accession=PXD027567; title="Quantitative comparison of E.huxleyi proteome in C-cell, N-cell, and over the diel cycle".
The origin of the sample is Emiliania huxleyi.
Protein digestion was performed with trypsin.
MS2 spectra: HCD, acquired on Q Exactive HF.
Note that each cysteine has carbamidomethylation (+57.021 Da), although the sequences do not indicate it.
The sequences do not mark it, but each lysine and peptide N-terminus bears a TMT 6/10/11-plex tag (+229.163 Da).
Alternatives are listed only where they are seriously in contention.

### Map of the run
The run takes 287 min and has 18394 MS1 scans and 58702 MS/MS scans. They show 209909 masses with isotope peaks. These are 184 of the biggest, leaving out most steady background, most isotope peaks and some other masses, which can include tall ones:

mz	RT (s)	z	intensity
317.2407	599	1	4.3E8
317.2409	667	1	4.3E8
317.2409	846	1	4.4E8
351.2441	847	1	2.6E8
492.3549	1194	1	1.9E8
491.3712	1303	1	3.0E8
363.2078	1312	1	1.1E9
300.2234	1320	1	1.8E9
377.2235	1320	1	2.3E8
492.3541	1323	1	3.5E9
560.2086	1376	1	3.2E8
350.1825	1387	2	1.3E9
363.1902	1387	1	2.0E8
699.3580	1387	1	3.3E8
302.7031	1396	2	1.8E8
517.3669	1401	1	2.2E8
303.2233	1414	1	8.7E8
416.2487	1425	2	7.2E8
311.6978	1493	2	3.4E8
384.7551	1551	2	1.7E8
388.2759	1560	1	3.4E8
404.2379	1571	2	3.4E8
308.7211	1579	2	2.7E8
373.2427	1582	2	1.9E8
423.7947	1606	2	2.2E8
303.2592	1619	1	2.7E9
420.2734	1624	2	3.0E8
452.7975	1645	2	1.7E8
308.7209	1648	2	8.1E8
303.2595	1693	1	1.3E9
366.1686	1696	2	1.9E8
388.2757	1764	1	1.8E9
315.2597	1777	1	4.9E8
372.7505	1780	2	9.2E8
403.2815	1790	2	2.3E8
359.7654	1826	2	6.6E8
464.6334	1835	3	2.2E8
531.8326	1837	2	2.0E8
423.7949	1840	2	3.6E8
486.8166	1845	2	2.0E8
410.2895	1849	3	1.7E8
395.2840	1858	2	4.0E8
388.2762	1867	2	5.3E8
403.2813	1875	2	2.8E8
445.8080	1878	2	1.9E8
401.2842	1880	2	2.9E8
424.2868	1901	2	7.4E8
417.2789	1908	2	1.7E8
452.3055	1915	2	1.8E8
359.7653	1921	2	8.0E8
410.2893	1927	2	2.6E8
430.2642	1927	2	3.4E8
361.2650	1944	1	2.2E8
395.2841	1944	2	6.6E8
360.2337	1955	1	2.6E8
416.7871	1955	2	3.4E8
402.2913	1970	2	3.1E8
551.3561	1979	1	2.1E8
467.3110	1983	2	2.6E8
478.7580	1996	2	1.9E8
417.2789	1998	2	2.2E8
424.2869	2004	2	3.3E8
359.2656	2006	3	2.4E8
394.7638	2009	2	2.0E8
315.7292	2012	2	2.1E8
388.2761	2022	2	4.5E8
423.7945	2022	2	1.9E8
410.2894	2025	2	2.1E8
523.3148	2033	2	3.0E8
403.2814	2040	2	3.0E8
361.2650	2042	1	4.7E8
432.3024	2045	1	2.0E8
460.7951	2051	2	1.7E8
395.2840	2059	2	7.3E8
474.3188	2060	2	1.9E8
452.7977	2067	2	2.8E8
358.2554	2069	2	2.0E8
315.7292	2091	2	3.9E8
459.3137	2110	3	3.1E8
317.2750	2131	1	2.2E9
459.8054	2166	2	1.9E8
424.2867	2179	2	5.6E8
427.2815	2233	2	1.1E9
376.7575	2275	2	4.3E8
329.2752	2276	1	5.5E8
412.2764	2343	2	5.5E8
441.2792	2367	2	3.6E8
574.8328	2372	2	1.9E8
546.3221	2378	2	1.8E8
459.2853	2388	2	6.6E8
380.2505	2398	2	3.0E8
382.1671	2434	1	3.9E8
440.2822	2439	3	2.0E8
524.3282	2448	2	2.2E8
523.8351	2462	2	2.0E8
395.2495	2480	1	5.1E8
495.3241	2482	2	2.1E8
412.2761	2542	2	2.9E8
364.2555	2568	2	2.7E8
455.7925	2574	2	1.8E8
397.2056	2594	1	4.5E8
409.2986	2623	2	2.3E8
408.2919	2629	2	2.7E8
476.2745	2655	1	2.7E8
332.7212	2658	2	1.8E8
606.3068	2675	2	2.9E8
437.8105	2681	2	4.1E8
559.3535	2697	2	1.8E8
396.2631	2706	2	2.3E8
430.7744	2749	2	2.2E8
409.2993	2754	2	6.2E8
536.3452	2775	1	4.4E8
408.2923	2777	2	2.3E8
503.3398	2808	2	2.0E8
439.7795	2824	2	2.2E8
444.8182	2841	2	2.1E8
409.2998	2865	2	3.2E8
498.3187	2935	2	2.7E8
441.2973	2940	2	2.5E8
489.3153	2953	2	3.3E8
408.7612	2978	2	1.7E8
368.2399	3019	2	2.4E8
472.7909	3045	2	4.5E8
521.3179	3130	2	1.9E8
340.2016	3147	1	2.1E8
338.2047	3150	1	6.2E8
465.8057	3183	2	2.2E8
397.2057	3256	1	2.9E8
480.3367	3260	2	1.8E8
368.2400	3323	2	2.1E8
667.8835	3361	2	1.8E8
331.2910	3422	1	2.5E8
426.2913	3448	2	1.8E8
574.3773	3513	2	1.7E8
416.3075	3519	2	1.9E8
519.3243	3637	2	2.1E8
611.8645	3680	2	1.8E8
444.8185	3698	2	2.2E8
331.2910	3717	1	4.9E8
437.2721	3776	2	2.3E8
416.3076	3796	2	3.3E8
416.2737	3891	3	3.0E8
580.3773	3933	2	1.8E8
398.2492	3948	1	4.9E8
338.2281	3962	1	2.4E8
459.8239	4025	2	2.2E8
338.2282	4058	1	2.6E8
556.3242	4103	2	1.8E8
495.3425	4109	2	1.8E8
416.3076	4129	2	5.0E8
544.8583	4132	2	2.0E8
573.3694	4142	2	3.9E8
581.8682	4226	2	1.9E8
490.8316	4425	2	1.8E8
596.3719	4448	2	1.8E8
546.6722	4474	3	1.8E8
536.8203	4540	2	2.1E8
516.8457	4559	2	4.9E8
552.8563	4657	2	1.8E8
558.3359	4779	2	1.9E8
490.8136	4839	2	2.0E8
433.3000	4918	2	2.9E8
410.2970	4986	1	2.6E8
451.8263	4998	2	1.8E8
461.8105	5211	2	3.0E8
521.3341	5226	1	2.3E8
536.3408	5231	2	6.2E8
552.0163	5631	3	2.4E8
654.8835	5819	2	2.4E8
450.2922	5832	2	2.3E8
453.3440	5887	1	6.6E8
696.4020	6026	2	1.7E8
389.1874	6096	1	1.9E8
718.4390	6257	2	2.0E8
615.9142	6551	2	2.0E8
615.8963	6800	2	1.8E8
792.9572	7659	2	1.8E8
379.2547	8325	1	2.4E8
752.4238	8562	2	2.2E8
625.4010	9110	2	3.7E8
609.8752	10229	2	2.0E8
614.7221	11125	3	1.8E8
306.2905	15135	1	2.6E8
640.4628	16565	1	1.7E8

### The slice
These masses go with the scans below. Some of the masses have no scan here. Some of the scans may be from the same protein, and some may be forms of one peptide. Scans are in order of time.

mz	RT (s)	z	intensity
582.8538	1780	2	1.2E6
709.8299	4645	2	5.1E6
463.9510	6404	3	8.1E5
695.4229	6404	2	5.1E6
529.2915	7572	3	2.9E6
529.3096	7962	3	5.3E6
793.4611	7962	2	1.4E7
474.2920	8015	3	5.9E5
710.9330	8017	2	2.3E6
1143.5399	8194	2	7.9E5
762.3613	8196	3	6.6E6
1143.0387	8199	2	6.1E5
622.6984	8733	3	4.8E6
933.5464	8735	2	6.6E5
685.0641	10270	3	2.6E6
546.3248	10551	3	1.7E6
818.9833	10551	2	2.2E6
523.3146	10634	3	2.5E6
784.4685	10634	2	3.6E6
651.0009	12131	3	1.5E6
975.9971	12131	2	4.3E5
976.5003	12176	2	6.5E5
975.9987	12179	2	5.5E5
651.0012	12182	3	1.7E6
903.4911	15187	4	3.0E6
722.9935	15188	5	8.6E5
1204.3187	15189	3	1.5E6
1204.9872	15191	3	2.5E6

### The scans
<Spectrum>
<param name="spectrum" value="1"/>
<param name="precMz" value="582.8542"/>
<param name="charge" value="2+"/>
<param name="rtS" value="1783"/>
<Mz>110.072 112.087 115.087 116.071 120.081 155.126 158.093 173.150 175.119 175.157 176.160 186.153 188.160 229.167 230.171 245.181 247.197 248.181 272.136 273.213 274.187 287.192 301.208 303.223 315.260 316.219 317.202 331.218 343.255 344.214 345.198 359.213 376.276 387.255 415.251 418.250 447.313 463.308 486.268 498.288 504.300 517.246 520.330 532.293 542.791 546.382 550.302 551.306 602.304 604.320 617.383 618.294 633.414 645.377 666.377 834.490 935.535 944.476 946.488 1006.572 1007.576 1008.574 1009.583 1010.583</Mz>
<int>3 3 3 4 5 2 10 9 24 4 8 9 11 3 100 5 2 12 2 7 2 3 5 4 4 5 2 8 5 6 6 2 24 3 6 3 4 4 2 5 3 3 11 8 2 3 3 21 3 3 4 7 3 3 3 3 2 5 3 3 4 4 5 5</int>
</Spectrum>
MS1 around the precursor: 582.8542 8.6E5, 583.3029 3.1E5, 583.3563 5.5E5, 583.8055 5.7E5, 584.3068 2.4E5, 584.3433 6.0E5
Assigned peaks: 230.171 -> intact tag | 376.276 -> y1 | 520.330 -> y3 | 532.293 -> b3 | 331.218 -> b1 | 303.223 -> a1 | 463.308 -> y2 | 617.383 -> a4 | 418.250 -> b2 | 834.490 -> y6 | 645.377 -> b4 | 633.414 -> y4 | 504.300 -> a3
Peptide call: TSNIGSK
How sure: 0.99
Other candidates: none close
Protein: Clp protease ATP binding subunit (clpC, Q4G3D0)

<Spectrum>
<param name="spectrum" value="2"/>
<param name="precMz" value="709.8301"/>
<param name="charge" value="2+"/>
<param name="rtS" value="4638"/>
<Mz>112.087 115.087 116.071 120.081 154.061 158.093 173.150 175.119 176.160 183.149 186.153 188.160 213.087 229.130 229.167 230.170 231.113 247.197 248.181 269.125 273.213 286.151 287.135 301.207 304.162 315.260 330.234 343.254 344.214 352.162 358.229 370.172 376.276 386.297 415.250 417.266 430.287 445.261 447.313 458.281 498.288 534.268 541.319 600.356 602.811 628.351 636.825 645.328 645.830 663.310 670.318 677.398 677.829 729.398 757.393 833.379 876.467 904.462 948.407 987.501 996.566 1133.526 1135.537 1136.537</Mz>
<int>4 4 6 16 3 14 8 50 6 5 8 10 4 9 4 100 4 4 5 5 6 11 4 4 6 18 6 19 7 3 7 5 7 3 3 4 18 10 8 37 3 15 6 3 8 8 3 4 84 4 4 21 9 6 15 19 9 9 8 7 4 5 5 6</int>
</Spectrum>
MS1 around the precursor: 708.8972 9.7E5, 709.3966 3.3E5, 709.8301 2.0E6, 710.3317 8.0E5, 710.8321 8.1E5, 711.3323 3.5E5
Assigned peaks: 230.170 -> intact tag | 175.119 -> y1 | 458.281 -> b2 | 343.254 -> b1 | 315.260 -> a1 | 430.287 -> a2 | 120.081 -> F immonium | 757.393 -> b5-CH4SO | 534.268 -> y4-CH4SO | 158.093 -> y1-NH3 | 286.151 -> y2-H2O | 904.462 -> b6-CH4SO | 677.829 -> parent-CH4SO²⁺ | 628.351 -> b4-CH4SO | 304.162 -> y2 | 541.319 -> b3-CH4SO | 112.087 -> R-NH3 immonium | 663.310 -> y5-CH4SO | 287.135 -> y2-NH3
Peptide call: LDM[+15.9949]SEFM[+15.9949]ER
How sure: 0.98
Other candidates: none close
Protein: Clp protease ATP binding subunit (clpC, Q4G3D0)

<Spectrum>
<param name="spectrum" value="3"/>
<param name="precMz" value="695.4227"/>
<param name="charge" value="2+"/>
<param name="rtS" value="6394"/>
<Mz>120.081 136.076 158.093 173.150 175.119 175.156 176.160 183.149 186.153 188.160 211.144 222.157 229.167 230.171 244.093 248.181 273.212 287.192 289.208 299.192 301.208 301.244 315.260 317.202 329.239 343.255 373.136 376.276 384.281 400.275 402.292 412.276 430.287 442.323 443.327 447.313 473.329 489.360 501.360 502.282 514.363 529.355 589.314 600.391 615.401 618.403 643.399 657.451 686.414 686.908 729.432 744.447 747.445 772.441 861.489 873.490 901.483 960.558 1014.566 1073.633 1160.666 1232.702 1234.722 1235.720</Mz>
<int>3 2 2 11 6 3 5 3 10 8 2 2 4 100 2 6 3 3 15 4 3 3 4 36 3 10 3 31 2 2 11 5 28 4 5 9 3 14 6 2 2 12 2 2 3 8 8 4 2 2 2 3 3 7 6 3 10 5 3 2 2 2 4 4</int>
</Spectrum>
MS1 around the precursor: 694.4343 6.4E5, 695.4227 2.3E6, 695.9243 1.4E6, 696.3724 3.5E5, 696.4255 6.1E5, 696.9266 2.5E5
Assigned peaks: 230.171 -> intact tag | 317.202 -> b1 | 376.276 -> y1 | 430.287 -> b2 | 289.208 -> a1 | 489.360 -> y2 | 529.355 -> b3 | 402.292 -> a2 | 901.483 -> b6 | 643.399 -> b4 | 618.403 -> y3 | 772.441 -> b5 | 861.489 -> y5 | 501.360 -> a3 | 412.276 -> b2-H2O | 960.558 -> y6 | 1014.566 -> b7 | 615.401 -> a4 | 747.445 -> y4 | 744.447 -> a5 | 873.490 -> a6 | 373.136 -> int(NEE) | 1073.633 -> y7 | 729.432 -> y4-H2O | 244.093 -> int(NE) | 600.391 -> y3-H2O | 686.908 -> parent-NH3²⁺ | 686.414 -> parent-H2O²⁺
Peptide call: SLVNEELK
How sure: 0.99
Other candidates: none close
Protein: Clp protease ATP binding subunit (clpC, Q4G3D0)

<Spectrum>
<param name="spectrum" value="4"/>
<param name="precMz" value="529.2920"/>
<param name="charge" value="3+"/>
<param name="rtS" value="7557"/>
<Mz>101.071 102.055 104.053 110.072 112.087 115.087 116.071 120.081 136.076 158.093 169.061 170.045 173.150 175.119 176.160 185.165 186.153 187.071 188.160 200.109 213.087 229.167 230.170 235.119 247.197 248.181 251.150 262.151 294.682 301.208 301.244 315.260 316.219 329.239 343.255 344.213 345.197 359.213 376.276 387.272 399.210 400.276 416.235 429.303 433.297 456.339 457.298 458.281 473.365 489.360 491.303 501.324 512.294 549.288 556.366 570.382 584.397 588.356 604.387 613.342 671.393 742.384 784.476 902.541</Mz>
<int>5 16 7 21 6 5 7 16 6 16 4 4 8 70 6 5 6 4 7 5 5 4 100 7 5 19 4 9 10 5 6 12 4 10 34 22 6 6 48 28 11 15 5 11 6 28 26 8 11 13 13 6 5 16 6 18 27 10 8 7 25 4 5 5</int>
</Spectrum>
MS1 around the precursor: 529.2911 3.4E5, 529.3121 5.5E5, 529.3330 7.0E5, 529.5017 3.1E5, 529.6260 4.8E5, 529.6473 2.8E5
Assigned peaks: 230.170 -> intact tag | 175.119 -> y1 | 343.255 -> b1 | 456.339 -> b2 | 584.397 -> b3 | 110.072 -> H immonium | 102.055 -> E immonium | 158.093 -> y1-NH3 | 315.260 -> a1 | 399.210 -> y3 | 262.151 -> y2 | 613.342 -> y5 | 104.053 -> M immonium | 112.087 -> R-NH3 immonium | 512.294 -> y4 | 200.109 -> y3²⁺ | 101.071 -> Q immonium | 742.384 -> y6
Peptide call: LLQMEETLHSR
How sure: 0.99
Other candidates: none close
Protein: Clp protease ATP binding subunit (clpC, Q4G3D0)

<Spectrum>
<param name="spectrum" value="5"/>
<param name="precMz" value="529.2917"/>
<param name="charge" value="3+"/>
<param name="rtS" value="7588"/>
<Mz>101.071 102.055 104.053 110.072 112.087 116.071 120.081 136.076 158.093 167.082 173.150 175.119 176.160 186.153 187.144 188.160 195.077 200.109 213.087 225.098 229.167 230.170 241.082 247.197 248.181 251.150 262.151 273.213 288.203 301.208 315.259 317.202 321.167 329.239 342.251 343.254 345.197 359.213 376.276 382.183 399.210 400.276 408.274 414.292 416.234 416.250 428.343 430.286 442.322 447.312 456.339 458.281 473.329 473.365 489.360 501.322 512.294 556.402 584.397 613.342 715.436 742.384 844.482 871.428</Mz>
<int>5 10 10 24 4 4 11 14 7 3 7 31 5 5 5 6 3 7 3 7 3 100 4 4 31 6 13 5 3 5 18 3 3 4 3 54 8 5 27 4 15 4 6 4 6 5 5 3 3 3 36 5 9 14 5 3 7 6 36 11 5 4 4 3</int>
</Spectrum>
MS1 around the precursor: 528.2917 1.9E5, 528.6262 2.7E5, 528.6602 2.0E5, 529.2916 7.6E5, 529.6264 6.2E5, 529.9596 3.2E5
The same precursor as scan 4. Shared peaks include scan 4's b3, y1, y2, y3, y3²⁺, y4, y5 and y6.
Assigned peaks: 230.170 -> intact tag | 343.254 -> b1 | 456.339 -> b2 | 584.397 -> b3 | 175.119 -> y1 | 110.072 -> H immonium | 315.259 -> a1 | 399.210 -> y3 | 262.151 -> y2 | 613.342 -> y5 | 102.055 -> E immonium | 104.053 -> M immonium | 158.093 -> y1-NH3 | 225.098 -> int(HS) | 512.294 -> y4 | 200.109 -> y3²⁺ | 251.150 -> int(LH) | 556.402 -> a3 | 428.343 -> a2 | 715.436 -> b4 | 101.071 -> Q immonium | 742.384 -> y6 | 112.087 -> R-NH3 immonium | 382.183 -> y3-NH3 | 844.482 -> b5 | 871.428 -> y7
Peptide call: LLQMEETLHSR
How sure: 0.99
Other candidates: none close
Protein: Clp protease ATP binding subunit (clpC, Q4G3D0)

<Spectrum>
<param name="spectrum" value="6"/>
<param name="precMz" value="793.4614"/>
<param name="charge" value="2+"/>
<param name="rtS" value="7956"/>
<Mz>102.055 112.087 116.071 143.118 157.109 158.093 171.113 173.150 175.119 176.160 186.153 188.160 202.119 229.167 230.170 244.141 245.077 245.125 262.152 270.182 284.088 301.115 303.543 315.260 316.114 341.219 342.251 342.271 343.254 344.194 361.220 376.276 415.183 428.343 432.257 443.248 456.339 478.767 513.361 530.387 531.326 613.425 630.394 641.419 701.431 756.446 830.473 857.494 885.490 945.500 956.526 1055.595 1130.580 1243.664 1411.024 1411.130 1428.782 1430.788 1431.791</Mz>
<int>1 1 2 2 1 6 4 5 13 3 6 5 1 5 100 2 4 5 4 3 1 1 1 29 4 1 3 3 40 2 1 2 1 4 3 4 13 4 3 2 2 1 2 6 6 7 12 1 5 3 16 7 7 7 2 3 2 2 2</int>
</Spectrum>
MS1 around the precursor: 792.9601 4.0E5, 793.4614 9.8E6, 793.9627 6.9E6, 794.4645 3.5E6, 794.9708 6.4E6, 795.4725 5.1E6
Assigned peaks: 230.170 -> intact tag | 343.254 -> b1 | 315.260 -> a1 | 956.526 -> b7 | 456.339 -> b2 | 175.119 -> y1 | 830.473 -> y8 | 756.446 -> b5 | 1055.595 -> b8 | 1243.664 -> y12 | 1130.580 -> y11 | 641.419 -> b4 | 158.093 -> y1-NH3 | 701.431 -> y7 | 885.490 -> b6 | 245.125 -> y2-NH3 | 171.113 -> int(IG) | 262.152 -> y2 | 316.114 -> int(DEA) | 245.077 -> int(DE) | 428.343 -> a2 | 513.361 -> b3 | 945.500 -> y9 | 432.257 -> y4 | 270.182 -> int(AVV) | 630.394 -> y6 | 143.118 -> int(IG-CO) | 344.194 -> y3-NH3 | 531.326 -> y5 | 244.141 -> y2-H2O | 157.109 -> y1-H2O | 361.220 -> y3 | 415.183 -> int(DEAV) | 341.219 -> int(AVVA) | 102.055 -> E immonium | 301.115 -> int(GQD) | 112.087 -> R-NH3 immonium | 613.425 -> a4 | 857.494 -> a6
Peptide call: IIGQDEAVVAVSR
How sure: 0.99
Other candidates: none close
Protein: Clp protease ATP binding subunit (clpC, Q4G3D0)

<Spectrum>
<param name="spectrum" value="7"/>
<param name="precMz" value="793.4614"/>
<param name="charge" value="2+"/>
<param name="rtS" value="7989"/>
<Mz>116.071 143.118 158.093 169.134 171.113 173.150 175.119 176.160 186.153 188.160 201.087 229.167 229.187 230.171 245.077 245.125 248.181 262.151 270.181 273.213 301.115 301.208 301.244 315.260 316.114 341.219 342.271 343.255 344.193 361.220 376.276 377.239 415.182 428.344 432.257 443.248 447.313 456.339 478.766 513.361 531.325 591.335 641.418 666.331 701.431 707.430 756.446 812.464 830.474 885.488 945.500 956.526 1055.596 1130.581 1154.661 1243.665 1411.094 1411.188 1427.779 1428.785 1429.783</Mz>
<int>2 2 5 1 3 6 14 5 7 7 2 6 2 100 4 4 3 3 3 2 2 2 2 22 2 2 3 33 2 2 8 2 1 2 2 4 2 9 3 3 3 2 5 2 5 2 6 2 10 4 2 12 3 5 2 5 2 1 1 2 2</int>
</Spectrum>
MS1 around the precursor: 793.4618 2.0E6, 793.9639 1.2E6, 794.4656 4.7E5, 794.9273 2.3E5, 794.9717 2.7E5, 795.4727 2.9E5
Same precursor as scan 6. The peaks in common include that scan's y3, y4, y5, y7, y8, y9, y11 and y12.
Assigned peaks: 230.171 -> intact tag | 343.255 -> b1 | 315.260 -> a1 | 175.119 -> y1 | 956.526 -> b7 | 830.474 -> y8 | 456.339 -> b2 | 756.446 -> b5 | 158.093 -> y1-NH3 | 641.418 -> b4 | 1243.665 -> y12 | 1130.581 -> y11 | 701.431 -> y7 | 885.488 -> b6 | 245.125 -> y2-NH3 | 245.077 -> int(DE) | 1055.596 -> b8 | 513.361 -> b3 | 270.181 -> int(AVV) | 262.151 -> y2 | 171.113 -> int(IG) | 531.325 -> y5 | 316.114 -> int(DEA) | 428.344 -> a2 | 143.118 -> int(IG-CO) | 945.500 -> y9 | 344.193 -> y3-NH3 | 432.257 -> y4 | 341.219 -> int(AVVA) | 201.087 -> int(EA) | 812.464 -> y8-H2O | 301.115 -> int(GQD) | 1154.661 -> b9 | 361.220 -> y3 | 415.182 -> int(DEAV)
Peptide call: IIGQDEAVVAVSR
How sure: 0.99
Other candidates: none close
Protein: Clp protease ATP binding subunit (clpC, Q4G3D0)

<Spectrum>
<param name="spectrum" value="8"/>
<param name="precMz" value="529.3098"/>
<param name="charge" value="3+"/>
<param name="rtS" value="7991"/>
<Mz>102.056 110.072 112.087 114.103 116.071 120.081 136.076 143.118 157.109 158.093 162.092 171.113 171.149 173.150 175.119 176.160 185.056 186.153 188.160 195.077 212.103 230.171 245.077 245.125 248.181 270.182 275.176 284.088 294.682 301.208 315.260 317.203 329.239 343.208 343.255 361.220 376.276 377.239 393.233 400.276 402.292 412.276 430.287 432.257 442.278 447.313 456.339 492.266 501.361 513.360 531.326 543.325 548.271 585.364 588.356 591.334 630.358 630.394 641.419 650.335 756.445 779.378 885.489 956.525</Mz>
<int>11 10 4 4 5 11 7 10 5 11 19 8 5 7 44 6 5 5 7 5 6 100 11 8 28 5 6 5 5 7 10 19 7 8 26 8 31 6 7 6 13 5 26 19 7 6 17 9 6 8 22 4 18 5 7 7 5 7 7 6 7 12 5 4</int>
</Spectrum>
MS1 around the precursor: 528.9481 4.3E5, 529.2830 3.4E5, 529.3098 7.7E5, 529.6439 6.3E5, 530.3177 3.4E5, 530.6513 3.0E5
Same neutral mass as scan 6, at another charge. Shared peaks include scan 6's b5, b6, b7, y1, y3, y4, y5 and y6.
Assigned peaks: 230.171 -> intact tag | 175.119 -> y1 | 343.255 -> b1 | 531.326 -> y5 | 432.257 -> y4 | 456.339 -> b2 | 102.056 -> E immonium | 158.093 -> y1-NH3 | 315.260 -> a1 | 343.208 -> y3-H2O | 245.125 -> y2-NH3 | 361.220 -> y3 | 513.360 -> b3 | 641.419 -> b4 | 630.394 -> y6 | 756.445 -> b5 | 885.489 -> b6 | 157.109 -> y1-H2O | 270.182 -> int(AVV) | 112.087 -> R-NH3 immonium | 956.525 -> b7
Peptide call: IIGQDEAVVAVSR
How sure: 0.99
Other candidates: none close
Protein: Clp protease ATP binding subunit (clpC, Q4G3D0)

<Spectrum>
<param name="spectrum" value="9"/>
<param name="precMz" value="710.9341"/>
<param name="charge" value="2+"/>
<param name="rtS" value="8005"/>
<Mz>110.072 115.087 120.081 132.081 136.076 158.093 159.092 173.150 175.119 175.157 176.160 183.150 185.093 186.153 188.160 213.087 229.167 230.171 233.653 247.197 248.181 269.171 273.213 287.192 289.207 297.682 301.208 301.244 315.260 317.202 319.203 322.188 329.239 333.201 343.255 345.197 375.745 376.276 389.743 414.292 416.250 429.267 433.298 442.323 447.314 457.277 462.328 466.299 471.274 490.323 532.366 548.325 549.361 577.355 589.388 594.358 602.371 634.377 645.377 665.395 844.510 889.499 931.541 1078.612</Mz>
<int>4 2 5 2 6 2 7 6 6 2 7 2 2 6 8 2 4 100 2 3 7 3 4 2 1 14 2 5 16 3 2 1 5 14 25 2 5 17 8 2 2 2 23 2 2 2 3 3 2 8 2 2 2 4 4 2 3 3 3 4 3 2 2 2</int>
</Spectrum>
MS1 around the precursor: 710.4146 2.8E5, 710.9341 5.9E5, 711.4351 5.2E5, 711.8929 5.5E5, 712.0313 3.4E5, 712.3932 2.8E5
Assigned peaks: 230.171 -> intact tag | 343.255 -> b1 | 433.298 -> y2 | 376.276 -> y1 | 315.260 -> a1 | 490.323 -> b2 | 120.081 -> F immonium | 589.388 -> y4 | 577.355 -> b3 | 634.377 -> b4 | 462.328 -> a2 | 844.510 -> y7 | 931.541 -> y8 | 549.361 -> a3 | 532.366 -> y3 | 1078.612 -> y9 | 889.499 -> b7
Peptide call: LFSGPTGVGK
How sure: 0.99
Other candidates: none close
Protein: Clp protease ATP binding subunit (clpC, Q4G3D0)

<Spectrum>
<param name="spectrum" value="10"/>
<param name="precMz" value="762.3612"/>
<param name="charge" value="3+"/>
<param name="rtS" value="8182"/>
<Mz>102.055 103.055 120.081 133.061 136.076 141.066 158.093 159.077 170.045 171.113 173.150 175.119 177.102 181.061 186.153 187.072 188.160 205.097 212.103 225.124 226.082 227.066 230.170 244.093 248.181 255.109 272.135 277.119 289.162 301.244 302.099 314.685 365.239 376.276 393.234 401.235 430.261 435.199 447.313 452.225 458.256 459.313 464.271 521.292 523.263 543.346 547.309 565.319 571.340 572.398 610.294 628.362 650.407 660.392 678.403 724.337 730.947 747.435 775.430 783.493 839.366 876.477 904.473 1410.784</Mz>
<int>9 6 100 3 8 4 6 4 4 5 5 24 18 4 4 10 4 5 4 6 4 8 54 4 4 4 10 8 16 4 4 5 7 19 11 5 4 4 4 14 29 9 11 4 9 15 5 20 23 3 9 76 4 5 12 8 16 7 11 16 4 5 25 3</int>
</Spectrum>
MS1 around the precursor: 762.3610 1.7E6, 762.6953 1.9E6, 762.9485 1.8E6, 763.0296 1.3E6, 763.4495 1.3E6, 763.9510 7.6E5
Assigned peaks: 120.081 -> F immonium | 628.362 -> b6 | 230.170 -> intact tag | 458.256 -> b4 | 904.473 -> b8 | 175.119 -> y1 | 571.340 -> b5 | 177.102 -> int(GF-CO) | 289.162 -> y2 | 543.346 -> a5 | 452.225 -> y3 | 775.430 -> b7 | 272.135 -> y2-NH3 | 187.072 -> int(GE) | 102.055 -> E immonium | 610.294 -> y5 | 523.263 -> y4 | 277.119 -> int(FE) | 136.076 -> Y immonium | 724.337 -> y6 | 747.435 -> a7 | 158.093 -> y1-NH3 | 401.235 -> b3 | 205.097 -> int(GF) | 876.477 -> a8 | 171.113 -> int(GL) | 244.093 -> int(DQ) | 435.199 -> y3-NH3 | 302.099 -> int(GED) | 141.066 -> int(SA-H2O) | 159.077 -> int(SA) | 839.366 -> y7 | 430.261 -> a4
Peptide call: GGGGLGFELGEDQDNSAYNR
How sure: 0.99
Other candidates: none close
Protein: Clp protease ATP binding subunit (clpC, Q4G3D0)

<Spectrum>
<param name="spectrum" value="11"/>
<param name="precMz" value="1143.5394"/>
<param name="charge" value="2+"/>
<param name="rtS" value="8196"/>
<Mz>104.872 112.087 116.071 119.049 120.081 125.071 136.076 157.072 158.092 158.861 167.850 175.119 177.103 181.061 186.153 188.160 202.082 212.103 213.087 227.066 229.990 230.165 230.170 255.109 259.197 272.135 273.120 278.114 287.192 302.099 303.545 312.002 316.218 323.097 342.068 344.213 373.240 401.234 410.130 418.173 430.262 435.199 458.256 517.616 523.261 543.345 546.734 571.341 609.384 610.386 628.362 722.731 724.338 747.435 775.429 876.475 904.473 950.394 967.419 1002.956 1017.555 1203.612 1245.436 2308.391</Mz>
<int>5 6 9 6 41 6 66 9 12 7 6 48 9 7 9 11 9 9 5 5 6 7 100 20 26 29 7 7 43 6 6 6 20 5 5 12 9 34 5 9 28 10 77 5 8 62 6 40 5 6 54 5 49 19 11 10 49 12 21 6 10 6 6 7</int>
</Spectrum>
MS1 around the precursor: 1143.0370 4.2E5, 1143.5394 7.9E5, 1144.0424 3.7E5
Assigned peaks: 230.170 -> intact tag | 458.256 -> b4 | 136.076 -> Y immonium | 543.345 -> a5 | 628.362 -> b6 | 724.338 -> y6 | 904.473 -> b8 | 175.119 -> y1 | 287.192 -> b1 | 120.081 -> F immonium | 571.341 -> b5 | 401.234 -> b3 | 272.135 -> y2-NH3 | 430.262 -> a4 | 259.197 -> a1 | 967.419 -> y8 | 316.218 -> a2 | 255.109 -> int(NSA-H2O) | 747.435 -> a7 | 344.213 -> b2 | 950.394 -> y8-NH3 | 158.092 -> y1-NH3 | 775.429 -> b7 | 1017.555 -> b9 | 435.199 -> y3-NH3 | 876.475 -> a8 | 202.082 -> int(NS) | 373.240 -> a3 | 523.261 -> y4 | 273.120 -> int(NSA) | 278.114 -> int(YN) | 1203.612 -> b11 | 112.087 -> R-NH3 immonium | 302.099 -> int(GED)
Peptide call: GGGGLGFELGEDQDNSAYNR selected as M+1
How sure: 0.99
Other candidates: none close
Protein: Clp protease ATP binding subunit (clpC, Q4G3D0)

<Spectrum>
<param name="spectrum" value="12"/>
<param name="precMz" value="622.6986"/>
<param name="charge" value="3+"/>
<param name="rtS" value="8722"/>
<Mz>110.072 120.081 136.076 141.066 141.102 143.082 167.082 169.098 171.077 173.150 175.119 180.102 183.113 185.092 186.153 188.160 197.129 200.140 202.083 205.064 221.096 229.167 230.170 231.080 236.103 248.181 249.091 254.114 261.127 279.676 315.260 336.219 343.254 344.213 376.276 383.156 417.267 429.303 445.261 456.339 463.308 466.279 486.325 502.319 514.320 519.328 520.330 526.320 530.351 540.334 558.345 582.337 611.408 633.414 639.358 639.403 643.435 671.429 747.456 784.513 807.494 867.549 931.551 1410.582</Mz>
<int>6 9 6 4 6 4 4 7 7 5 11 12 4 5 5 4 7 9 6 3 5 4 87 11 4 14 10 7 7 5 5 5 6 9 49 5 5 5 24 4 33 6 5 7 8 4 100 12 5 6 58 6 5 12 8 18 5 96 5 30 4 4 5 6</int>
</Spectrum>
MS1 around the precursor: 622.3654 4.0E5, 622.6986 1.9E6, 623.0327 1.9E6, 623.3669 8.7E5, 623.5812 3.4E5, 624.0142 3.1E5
Compared with scan 1, the neutral mass is about 701.38 Da heavier. The peaks in common include that scan's y1, y2, y3 and y4.
Assigned peaks: 520.330 -> y3 | 671.429 -> b4 | 230.170 -> intact tag | 558.345 -> b3 | 376.276 -> y1 | 463.308 -> y2 | 784.513 -> b5 | 445.261 -> b2 | 633.414 -> y4 | 231.080 -> int(M[+15.9949]T-H2O) | 249.091 -> int(M[+15.9949]T) | 344.213 -> b1 | 261.127 -> int(IM[+15.9949]) | 502.319 -> y3-H2O | 202.083 -> int(SN) | 540.334 -> b3-H2O | 530.351 -> a3 | 643.435 -> a4 | 931.551 -> b6 | 417.267 -> a2 | 747.456 -> y5 | 221.096 -> int(M[+15.9949]T-CO) | 867.549 -> b6-CH4SO
Peptide call: NTLLIM[+15.9949]TSNIGSK
How sure: 0.99
Other candidates: none close
Protein: Clp protease ATP binding subunit (clpC, Q4G3D0)

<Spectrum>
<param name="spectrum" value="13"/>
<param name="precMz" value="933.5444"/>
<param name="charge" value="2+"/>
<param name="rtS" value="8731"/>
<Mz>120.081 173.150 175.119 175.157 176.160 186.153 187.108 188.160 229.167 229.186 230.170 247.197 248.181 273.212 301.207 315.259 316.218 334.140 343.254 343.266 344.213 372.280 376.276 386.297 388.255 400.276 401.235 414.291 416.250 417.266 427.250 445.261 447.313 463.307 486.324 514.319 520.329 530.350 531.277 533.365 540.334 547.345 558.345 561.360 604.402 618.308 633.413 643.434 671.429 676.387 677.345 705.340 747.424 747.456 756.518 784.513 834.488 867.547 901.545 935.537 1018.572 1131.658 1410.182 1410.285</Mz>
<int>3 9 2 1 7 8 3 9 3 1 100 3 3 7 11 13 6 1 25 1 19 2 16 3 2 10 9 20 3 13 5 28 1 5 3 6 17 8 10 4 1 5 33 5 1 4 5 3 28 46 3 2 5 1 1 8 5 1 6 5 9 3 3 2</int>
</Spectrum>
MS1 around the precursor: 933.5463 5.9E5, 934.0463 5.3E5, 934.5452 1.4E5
The same neutral mass as scan 12, at another charge and at about the same time. Recurring here: scan 12's b3, b4, b5, y1, y2, y3, y4 and y5.
Assigned peaks: 230.170 -> intact tag | 558.345 -> b3 | 445.261 -> b2 | 671.429 -> b4 | 344.213 -> b1 | 520.329 -> y3 | 376.276 -> y1 | 417.266 -> a2 | 1018.572 -> y8-CH4SO | 784.513 -> b5 | 530.350 -> a3 | 316.218 -> a1 | 901.545 -> parent-CH4SO²⁺ | 427.250 -> b2-H2O | 834.488 -> y6 | 463.307 -> y2 | 935.537 -> y7 | 633.413 -> y4 | 643.434 -> a4 | 1131.658 -> y9-CH4SO | 747.456 -> y5 | 540.334 -> b3-H2O | 867.547 -> b6-CH4SO | 756.518 -> a5
Peptide call: NTLLIM[+15.9949]TSNIGSK
How sure: 0.99
Other candidates: none close
Protein: Clp protease ATP binding subunit (clpC, Q4G3D0)

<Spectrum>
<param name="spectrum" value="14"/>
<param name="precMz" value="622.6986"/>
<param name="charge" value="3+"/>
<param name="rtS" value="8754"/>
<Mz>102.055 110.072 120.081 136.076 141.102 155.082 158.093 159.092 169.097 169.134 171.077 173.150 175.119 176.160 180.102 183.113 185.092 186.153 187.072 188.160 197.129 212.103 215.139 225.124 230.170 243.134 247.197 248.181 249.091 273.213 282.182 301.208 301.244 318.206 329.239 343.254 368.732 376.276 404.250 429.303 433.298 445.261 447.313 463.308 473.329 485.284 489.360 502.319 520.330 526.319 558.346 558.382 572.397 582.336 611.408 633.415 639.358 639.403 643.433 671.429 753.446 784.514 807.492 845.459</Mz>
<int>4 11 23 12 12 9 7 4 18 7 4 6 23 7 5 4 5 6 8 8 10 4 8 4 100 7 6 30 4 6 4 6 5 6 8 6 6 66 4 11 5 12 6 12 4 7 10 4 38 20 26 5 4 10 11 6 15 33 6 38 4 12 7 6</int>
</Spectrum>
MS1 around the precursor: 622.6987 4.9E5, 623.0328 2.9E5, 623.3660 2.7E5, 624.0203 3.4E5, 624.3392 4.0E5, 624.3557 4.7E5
The same precursor as scan 12. The peaks in common include that scan's b2, b3, b4, b5, y1, y2, y3 and y4.
Assigned peaks: 230.170 -> intact tag | 376.276 -> y1 | 671.429 -> b4 | 520.330 -> y3 | 558.346 -> b3 | 463.308 -> y2 | 784.514 -> b5 | 445.261 -> b2 | 643.433 -> a4 | 633.415 -> y4 | 502.319 -> y3-H2O
Peptide call: NTLLIM[+15.9949]TSNIGSK
How sure: 0.99
Other candidates: none close
Protein: Clp protease ATP binding subunit (clpC, Q4G3D0)

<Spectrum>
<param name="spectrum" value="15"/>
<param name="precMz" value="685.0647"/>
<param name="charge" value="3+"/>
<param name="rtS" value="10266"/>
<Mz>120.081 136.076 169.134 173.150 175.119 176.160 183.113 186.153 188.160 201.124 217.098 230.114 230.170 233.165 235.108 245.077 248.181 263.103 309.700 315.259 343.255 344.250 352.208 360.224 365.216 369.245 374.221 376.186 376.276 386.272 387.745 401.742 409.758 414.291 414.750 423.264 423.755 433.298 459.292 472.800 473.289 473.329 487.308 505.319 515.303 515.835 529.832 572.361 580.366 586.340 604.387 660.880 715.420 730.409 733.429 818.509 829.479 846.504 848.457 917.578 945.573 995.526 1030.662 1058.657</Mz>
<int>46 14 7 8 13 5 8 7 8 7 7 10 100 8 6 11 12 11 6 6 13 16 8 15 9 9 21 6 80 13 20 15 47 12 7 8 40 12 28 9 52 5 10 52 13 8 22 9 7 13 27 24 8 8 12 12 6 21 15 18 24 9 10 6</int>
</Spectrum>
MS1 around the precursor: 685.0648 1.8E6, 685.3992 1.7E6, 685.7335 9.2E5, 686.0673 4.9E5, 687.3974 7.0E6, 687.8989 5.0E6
Assigned peaks: 230.170 -> intact tag | 376.276 -> y1 | 505.319 -> y2 | 473.289 -> b6²⁺ | 120.081 -> F immonium | 423.755 -> b5²⁺ | 604.387 -> y3 | 660.880 -> b9²⁺ | 945.573 -> b6 | 529.832 -> b7²⁺ | 374.221 -> b4²⁺ | 846.504 -> b5 | 917.578 -> a6 | 848.457 -> y5 | 136.076 -> Y immonium | 386.272 -> b1 | 818.509 -> a5 | 733.429 -> y4 | 245.077 -> int(DE) | 263.103 -> int(FD) | 1030.662 -> a7 | 487.308 -> y2-H2O | 995.526 -> y6 | 365.216 -> b4-H2O²⁺ | 183.113 -> int(TV-H2O) | 730.409 -> b4-NH3 | 715.420 -> y4-H2O | 201.124 -> int(TV) | 414.750 -> b5-H2O²⁺ | 829.479 -> b5-NH3 | 1058.657 -> b7 | 376.186 -> int(LFD) | 235.108 -> int(FD-CO)
Peptide call: RPYTVVLFDEVEK
How sure: 0.99
Other candidates: none close
Protein: Clp protease ATP binding subunit (clpC, Q4G3D0)

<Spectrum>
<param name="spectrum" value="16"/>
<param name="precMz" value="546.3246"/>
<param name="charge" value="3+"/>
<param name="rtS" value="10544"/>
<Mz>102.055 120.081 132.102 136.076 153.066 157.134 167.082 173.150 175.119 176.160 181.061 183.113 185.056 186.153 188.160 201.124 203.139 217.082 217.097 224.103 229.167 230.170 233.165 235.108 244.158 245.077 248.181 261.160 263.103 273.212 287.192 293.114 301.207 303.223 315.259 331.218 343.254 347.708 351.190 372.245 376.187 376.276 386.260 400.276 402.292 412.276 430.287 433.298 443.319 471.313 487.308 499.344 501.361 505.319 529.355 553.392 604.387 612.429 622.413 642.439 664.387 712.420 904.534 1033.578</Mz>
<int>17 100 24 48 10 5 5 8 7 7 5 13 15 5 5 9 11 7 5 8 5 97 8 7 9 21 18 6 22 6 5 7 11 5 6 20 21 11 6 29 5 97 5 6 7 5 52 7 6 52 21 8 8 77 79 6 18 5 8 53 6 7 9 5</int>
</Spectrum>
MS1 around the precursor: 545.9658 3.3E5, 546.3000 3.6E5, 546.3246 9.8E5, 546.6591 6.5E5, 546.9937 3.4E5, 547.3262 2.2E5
Relative to scan 15, the neutral mass is about 416.22 Da lighter. The peaks in common include scan 15's y1, y2 and y3. Moved by the same mass: scan 15's b5 to 430.287 (b2 here), b6 to 529.355 (b3 here), b7 to 642.439 (b4 here).
Assigned peaks: 120.081 -> F immonium | 230.170 -> intact tag | 376.276 -> y1 | 529.355 -> b3 | 505.319 -> y2 | 642.439 -> b4 | 430.287 -> b2 | 263.103 -> int(FD) | 245.077 -> int(DE) | 487.308 -> y2-H2O | 331.218 -> b1 | 604.387 -> y3 | 102.055 -> E immonium | 244.158 -> y2-H2O²⁺ | 904.534 -> b6 | 501.361 -> a3 | 233.165 -> int(LF-CO) | 217.082 -> int(DE-CO) | 402.292 -> a2 | 235.108 -> int(FD-CO) | 261.160 -> int(LF) | 412.276 -> b2-H2O | 303.223 -> a1 | 376.187 -> int(LFD) | 1033.578 -> b7
Peptide call: TVVLFDEVEK
How sure: 0.99
Other candidates: none close
Protein: Clp protease ATP binding subunit (clpC, Q4G3D0)

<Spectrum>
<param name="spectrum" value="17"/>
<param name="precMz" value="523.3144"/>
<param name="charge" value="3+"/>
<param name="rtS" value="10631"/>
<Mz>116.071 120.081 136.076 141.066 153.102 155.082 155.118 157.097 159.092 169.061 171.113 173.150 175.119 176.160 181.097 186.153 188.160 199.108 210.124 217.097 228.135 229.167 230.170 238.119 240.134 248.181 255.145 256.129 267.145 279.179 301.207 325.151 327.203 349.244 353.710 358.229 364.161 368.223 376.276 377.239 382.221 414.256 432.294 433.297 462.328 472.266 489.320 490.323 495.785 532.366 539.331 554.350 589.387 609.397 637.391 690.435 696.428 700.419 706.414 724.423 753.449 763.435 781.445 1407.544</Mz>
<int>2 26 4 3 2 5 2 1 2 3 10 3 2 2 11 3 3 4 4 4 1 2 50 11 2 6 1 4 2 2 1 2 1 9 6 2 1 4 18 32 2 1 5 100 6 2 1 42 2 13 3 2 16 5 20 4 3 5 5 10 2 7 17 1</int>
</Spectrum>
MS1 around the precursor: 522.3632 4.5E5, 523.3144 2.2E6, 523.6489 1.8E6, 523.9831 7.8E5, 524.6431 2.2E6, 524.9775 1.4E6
Against scan 9, the neutral mass is about 147.07 Da heavier. Shared peaks include scan 9's y1, y2, y3 and y4. Shifted by that mass: scan 9's b1 to 490.323 (b2 here), b2 to 637.391 (b3 here), b3 to 724.423 (b4 here), b4 to 781.445 (b5 here).
Assigned peaks: 433.297 -> y2 | 230.170 -> intact tag | 490.323 -> b2 | 377.239 -> b1 | 120.081 -> F immonium | 637.391 -> b3 | 376.276 -> y1 | 781.445 -> b5 | 589.387 -> y4 | 532.366 -> y3 | 181.097 -> int(PT-H2O) | 238.119 -> int(GPT-H2O) | 724.423 -> b4 | 171.113 -> int(PT-CO) | 349.244 -> a1 | 763.435 -> b5-H2O | 462.328 -> a2 | 609.397 -> a3 | 155.082 -> int(GP) | 706.414 -> b4-H2O | 199.108 -> int(PT) | 690.435 -> y5 | 256.129 -> int(GPT) | 696.428 -> a4 | 753.449 -> a5 | 157.097 -> int(GV)
Peptide call: FLFSGPTGVGK
How sure: 0.99
Other candidates: none close
Protein: Clp protease ATP binding subunit (clpC, Q4G3D0)

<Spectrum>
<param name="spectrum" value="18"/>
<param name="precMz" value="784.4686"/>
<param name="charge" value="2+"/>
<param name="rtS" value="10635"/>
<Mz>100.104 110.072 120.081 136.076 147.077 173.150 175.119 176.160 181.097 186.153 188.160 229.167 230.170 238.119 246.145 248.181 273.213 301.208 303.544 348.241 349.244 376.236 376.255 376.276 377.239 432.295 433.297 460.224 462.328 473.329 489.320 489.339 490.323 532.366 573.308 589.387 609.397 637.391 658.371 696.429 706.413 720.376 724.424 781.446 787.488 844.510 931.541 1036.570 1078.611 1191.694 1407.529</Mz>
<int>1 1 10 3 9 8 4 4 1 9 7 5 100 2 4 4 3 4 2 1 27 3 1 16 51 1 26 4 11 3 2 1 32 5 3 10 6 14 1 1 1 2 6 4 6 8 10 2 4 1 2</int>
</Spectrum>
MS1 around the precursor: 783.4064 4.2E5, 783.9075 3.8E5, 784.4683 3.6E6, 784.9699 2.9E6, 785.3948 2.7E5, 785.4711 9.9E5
Same neutral mass as scan 17, in a different charge state and at about the same time. The peaks in common include that scan's b2, b3, b4, b5, y1, y2, y3 and y4.
Assigned peaks: 230.170 -> intact tag | 377.239 -> b1 | 490.323 -> b2 | 349.244 -> a1 | 433.297 -> y2 | 376.276 -> y1 | 637.391 -> b3 | 462.328 -> a2 | 589.387 -> y4 | 931.541 -> y8 | 120.081 -> F immonium | 844.510 -> y7 | 609.397 -> a3 | 724.424 -> b4 | 787.488 -> y6 | 532.366 -> y3 | 1078.611 -> y9 | 781.446 -> b5 | 1036.570 -> b8 | 696.429 -> a4 | 706.413 -> b4-H2O | 1191.694 -> y10
Peptide call: FLFSGPTGVGK
How sure: 0.99
Other candidates: none close
Protein: Clp protease ATP binding subunit (clpC, Q4G3D0)

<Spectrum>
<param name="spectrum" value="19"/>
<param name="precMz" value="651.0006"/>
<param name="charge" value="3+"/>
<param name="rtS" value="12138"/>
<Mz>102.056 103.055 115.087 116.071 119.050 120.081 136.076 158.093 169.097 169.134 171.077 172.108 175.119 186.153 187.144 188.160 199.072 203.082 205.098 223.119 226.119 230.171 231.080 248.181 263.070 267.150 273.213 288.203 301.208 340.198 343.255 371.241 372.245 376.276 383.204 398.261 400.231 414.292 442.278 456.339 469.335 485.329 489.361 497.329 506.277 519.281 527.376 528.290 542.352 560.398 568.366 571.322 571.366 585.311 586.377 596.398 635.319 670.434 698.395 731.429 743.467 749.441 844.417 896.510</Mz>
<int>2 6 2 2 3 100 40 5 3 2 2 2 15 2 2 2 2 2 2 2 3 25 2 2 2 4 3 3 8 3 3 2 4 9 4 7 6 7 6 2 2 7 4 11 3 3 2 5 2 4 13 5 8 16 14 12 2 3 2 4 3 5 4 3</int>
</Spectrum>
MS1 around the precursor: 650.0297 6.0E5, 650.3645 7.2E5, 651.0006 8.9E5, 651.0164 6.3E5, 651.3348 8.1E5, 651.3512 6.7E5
Assigned peaks: 120.081 -> F immonium | 136.076 -> Y immonium | 230.171 -> intact tag | 175.119 -> y1 | 586.377 -> b4 | 568.366 -> b4-H2O | 301.208 -> b1 | 485.329 -> b3 | 414.292 -> b2 | 442.278 -> y4-CH4SO | 749.441 -> b5 | 571.322 -> y5-CH4SO | 158.093 -> y1-NH3 | 731.429 -> b5-H2O | 844.417 -> y8-CH4SO | 896.510 -> b6 | 288.203 -> y2 | 273.213 -> a1 | 506.277 -> y4 | 205.098 -> int(FG) | 635.319 -> y5 | 371.241 -> y3-CH4SO | 102.056 -> E immonium
Peptide call: ALATYFFGSEEAM[+15.9949]IR
How sure: 0.99
Other candidates: none close
Protein: Clp protease ATP binding subunit (clpC, Q4G3D0)

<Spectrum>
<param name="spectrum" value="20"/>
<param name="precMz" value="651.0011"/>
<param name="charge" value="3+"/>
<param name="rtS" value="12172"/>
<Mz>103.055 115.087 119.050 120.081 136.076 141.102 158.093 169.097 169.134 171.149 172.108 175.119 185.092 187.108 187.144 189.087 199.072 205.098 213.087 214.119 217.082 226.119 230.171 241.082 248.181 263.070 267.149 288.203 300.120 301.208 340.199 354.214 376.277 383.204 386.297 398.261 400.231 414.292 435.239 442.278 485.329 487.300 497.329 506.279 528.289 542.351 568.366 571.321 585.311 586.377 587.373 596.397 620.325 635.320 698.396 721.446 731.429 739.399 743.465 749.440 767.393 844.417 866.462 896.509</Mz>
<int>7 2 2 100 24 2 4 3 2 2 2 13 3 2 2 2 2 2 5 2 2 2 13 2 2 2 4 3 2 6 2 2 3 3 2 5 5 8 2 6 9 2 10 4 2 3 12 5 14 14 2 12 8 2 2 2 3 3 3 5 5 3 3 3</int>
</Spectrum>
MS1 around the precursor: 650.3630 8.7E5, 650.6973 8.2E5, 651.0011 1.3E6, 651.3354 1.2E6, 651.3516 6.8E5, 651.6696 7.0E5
The same precursor as scan 19. The peaks in common include that scan's b3, b4, b5, b6, y1, y2, y4 and y5.
Assigned peaks: 120.081 -> F immonium | 136.076 -> Y immonium | 586.377 -> b4 | 230.171 -> intact tag | 175.119 -> y1 | 568.366 -> b4-H2O | 485.329 -> b3 | 414.292 -> b2 | 442.278 -> y4-CH4SO | 301.208 -> b1 | 749.440 -> b5 | 571.321 -> y5-CH4SO | 506.279 -> y4 | 158.093 -> y1-NH3 | 896.509 -> b6 | 844.417 -> y8-CH4SO | 288.203 -> y2 | 731.429 -> b5-H2O | 199.072 -> int(SE-H2O) | 635.320 -> y5 | 386.297 -> a2 | 189.087 -> int(SE-CO) | 205.098 -> int(FG) | 435.239 -> y3 | 721.446 -> a5 | 217.082 -> int(SE)
Peptide call: ALATYFFGSEEAM[+15.9949]IR
How sure: 0.99
Other candidates: none close
Protein: Clp protease ATP binding subunit (clpC, Q4G3D0)

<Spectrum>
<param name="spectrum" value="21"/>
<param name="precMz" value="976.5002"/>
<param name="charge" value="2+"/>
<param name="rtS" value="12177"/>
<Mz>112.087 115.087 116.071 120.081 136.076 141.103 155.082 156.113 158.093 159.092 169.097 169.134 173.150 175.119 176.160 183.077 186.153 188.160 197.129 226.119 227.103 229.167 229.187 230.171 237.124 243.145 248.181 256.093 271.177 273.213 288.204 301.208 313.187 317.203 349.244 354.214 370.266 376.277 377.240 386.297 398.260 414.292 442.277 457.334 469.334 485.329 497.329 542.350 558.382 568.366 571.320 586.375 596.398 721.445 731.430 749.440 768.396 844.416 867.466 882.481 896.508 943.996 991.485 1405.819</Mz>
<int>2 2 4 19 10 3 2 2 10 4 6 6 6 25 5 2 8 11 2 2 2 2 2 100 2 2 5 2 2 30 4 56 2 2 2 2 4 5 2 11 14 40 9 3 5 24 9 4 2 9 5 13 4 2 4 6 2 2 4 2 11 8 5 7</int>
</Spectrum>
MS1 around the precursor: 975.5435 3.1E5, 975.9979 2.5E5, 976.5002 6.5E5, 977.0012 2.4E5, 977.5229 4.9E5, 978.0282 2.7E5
Assigned peaks: 230.171 -> intact tag | 301.208 -> b1 | 414.292 -> b2 | 273.213 -> a1 | 175.119 -> y1 | 485.329 -> b3 | 120.081 -> F immonium | 586.375 -> b4 | 386.297 -> a2 | 896.508 -> b6 | 136.076 -> Y immonium | 158.093 -> y1-NH3 | 568.366 -> b4-H2O | 442.277 -> y4-CH4SO | 943.996 -> parent-CH4SO²⁺ | 749.440 -> b5 | 571.320 -> y5-CH4SO | 991.485 -> y9-CH4SO | 288.204 -> y2 | 731.430 -> b5-H2O | 457.334 -> a3 | 271.177 -> y2-NH3 | 844.416 -> y8-CH4SO | 112.087 -> R-NH3 immonium | 721.445 -> a5 | 558.382 -> a4
Peptide call: ALATYFFGSEEAM[+15.9949]IR selected as M+1
How sure: 0.99
Other candidates: none close
Protein: Clp protease ATP binding subunit (clpC, Q4G3D0)

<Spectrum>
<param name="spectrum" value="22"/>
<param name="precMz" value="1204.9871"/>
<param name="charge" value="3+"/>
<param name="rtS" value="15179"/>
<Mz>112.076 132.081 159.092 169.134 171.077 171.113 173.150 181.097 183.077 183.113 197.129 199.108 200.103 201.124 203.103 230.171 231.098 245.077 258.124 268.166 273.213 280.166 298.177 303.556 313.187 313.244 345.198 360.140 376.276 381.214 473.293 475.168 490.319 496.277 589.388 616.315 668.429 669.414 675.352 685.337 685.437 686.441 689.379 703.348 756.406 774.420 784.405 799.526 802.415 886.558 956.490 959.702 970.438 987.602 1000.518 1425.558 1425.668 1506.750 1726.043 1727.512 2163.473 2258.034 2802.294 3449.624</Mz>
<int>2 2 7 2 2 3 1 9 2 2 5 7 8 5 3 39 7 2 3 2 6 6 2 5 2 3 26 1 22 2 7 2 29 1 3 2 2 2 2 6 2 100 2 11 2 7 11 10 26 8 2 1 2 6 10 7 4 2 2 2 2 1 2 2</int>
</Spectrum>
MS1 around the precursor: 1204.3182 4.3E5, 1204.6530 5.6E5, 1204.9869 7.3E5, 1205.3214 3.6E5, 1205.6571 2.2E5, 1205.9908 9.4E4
Assigned peaks: 686.441 -> y4 | 230.171 -> intact tag | 490.319 -> y2 | 345.198 -> b1 | 802.415 -> b6 | 376.276 -> y1 | 784.405 -> b6-H2O | 703.348 -> b5 | 1000.518 -> b8 | 799.526 -> y5 | 181.097 -> int(PT-H2O) | 200.103 -> int(AQ) | 886.558 -> y6 | 473.293 -> y2-NH3 | 231.098 -> int(TE) | 159.092 -> W immonium | 199.108 -> int(PT) | 774.420 -> a6 | 685.337 -> b5-H2O | 280.166 -> int(VPT-H2O) | 987.602 -> y7 | 197.129 -> int(VP) | 201.124 -> int(TV) | 203.103 -> int(TE-CO) | 589.388 -> y3 | 171.113 -> int(VA) | 258.124 -> int(AW) | 668.429 -> y4-H2O | 169.134 -> int(VP-CO) | 475.168 -> int(TEED) | 616.315 -> b4 | 675.352 -> a5 | 245.077 -> int(ED) | 298.177 -> int(VPT) | 669.414 -> y4-NH3 | 313.187 -> int(IAQ) | 183.113 -> int(TV-H2O) | 360.140 -> int(TEE) | 496.277 -> int(PTPTV)
Peptide call: DPSSSVPTPTVTEEDIAQIVAAWTSIPVNK selected as M+2
How sure: 0.90
Other candidates: none close
Protein: Clp protease ATP binding subunit (clpC, Q4G3D0)

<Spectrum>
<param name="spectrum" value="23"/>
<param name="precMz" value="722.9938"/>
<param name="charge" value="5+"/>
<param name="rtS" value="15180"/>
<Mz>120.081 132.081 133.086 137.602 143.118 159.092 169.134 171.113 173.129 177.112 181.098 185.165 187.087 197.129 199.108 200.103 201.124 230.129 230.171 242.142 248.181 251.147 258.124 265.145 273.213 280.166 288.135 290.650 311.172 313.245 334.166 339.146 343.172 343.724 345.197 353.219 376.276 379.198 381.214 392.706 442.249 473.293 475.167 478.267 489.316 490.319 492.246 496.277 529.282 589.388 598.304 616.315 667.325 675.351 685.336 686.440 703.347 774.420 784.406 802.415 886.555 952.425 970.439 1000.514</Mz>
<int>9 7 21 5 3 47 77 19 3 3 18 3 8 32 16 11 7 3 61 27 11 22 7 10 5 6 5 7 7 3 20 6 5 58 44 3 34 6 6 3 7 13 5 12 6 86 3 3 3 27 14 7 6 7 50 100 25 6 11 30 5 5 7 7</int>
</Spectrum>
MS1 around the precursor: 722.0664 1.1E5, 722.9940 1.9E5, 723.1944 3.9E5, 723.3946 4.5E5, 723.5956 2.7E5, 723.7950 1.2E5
Assigned peaks: 686.440 -> y4 | 490.319 -> y2 | 169.134 -> int(VP-CO) | 230.171 -> intact tag | 343.724 -> y4²⁺ | 685.336 -> b5-H2O | 159.092 -> W immonium | 345.197 -> b1 | 376.276 -> y1 | 197.129 -> int(VP) | 802.415 -> b6 | 589.388 -> y3 | 703.347 -> b5 | 171.113 -> int(VA) | 181.098 -> int(PT-H2O) | 199.108 -> int(PT) | 598.304 -> b4-H2O | 473.293 -> y2-NH3 | 784.406 -> b6-H2O | 200.103 -> int(AQ) | 616.315 -> b4 | 1000.514 -> b8 | 258.124 -> int(AW) | 675.351 -> a5 | 311.172 -> int(PVN) | 201.124 -> int(TV) | 442.249 -> b2 | 774.420 -> a6 | 475.167 -> int(TEED) | 288.135 -> int(WT) | 886.555 -> y6 | 496.277 -> int(PTPTV) | 230.129 -> int(AW-CO) | 143.118 -> int(VA-CO) | 529.282 -> b3 | 173.129 -> int(TV-CO)
Peptide call: DPSSSVPTPTVTEEDIAQIVAAWTSIPVNK
How sure: 0.90
Other candidates: none close
Protein: Clp protease ATP binding subunit (clpC, Q4G3D0)

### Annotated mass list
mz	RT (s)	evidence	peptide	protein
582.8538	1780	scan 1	TSNIGSK	clpC
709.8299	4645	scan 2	LDM[+15.9949]SEFM[+15.9949]ER	clpC
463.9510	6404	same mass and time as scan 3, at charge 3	SLVNEELK	clpC
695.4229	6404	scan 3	SLVNEELK	clpC
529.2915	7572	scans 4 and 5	LLQMEETLHSR	clpC
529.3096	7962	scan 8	IIGQDEAVVAVSR	clpC
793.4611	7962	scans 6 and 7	IIGQDEAVVAVSR	clpC
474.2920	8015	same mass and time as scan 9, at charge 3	LFSGPTGVGK	clpC
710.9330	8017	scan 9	LFSGPTGVGK	clpC
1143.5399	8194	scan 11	GGGGLGFELGEDQDNSAYNR selected as M+1	clpC
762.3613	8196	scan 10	GGGGLGFELGEDQDNSAYNR	clpC
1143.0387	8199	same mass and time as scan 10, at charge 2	GGGGLGFELGEDQDNSAYNR	clpC
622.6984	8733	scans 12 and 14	NTLLIM[+15.9949]TSNIGSK	clpC
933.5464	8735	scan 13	NTLLIM[+15.9949]TSNIGSK	clpC
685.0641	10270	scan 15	RPYTVVLFDEVEK	clpC
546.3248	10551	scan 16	TVVLFDEVEK	clpC
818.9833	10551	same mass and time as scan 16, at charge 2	TVVLFDEVEK	clpC
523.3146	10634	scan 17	FLFSGPTGVGK	clpC
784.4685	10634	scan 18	FLFSGPTGVGK	clpC
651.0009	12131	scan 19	ALATYFFGSEEAM[+15.9949]IR	clpC
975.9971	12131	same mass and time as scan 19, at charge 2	ALATYFFGSEEAM[+15.9949]IR	clpC
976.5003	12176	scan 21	ALATYFFGSEEAM[+15.9949]IR selected as M+1	clpC
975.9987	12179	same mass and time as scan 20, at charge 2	ALATYFFGSEEAM[+15.9949]IR	clpC
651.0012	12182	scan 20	ALATYFFGSEEAM[+15.9949]IR	clpC
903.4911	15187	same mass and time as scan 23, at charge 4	DPSSSVPTPTVTEEDIAQIVAAWTSIPVNK	clpC
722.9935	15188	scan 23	DPSSSVPTPTVTEEDIAQIVAAWTSIPVNK	clpC
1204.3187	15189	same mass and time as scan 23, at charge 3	DPSSSVPTPTVTEEDIAQIVAAWTSIPVNK	clpC
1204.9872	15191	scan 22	DPSSSVPTPTVTEEDIAQIVAAWTSIPVNK selected as M+2	clpC

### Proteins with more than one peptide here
- Scans 1, 2, 3, 4, 5, 6, 7, 8, 9, 10, 11, 12, 13, 14, 15, 16, 17, 18, 19, 20, 21, 22 and 23: 13 peptides of Clp protease ATP binding subunit (clpC, Q4G3D0). These scans cover residues 462-491, 500-523, 542-552, 558-581, 610-622, 652-664, 669-688 and 691-698 of its 817 residues.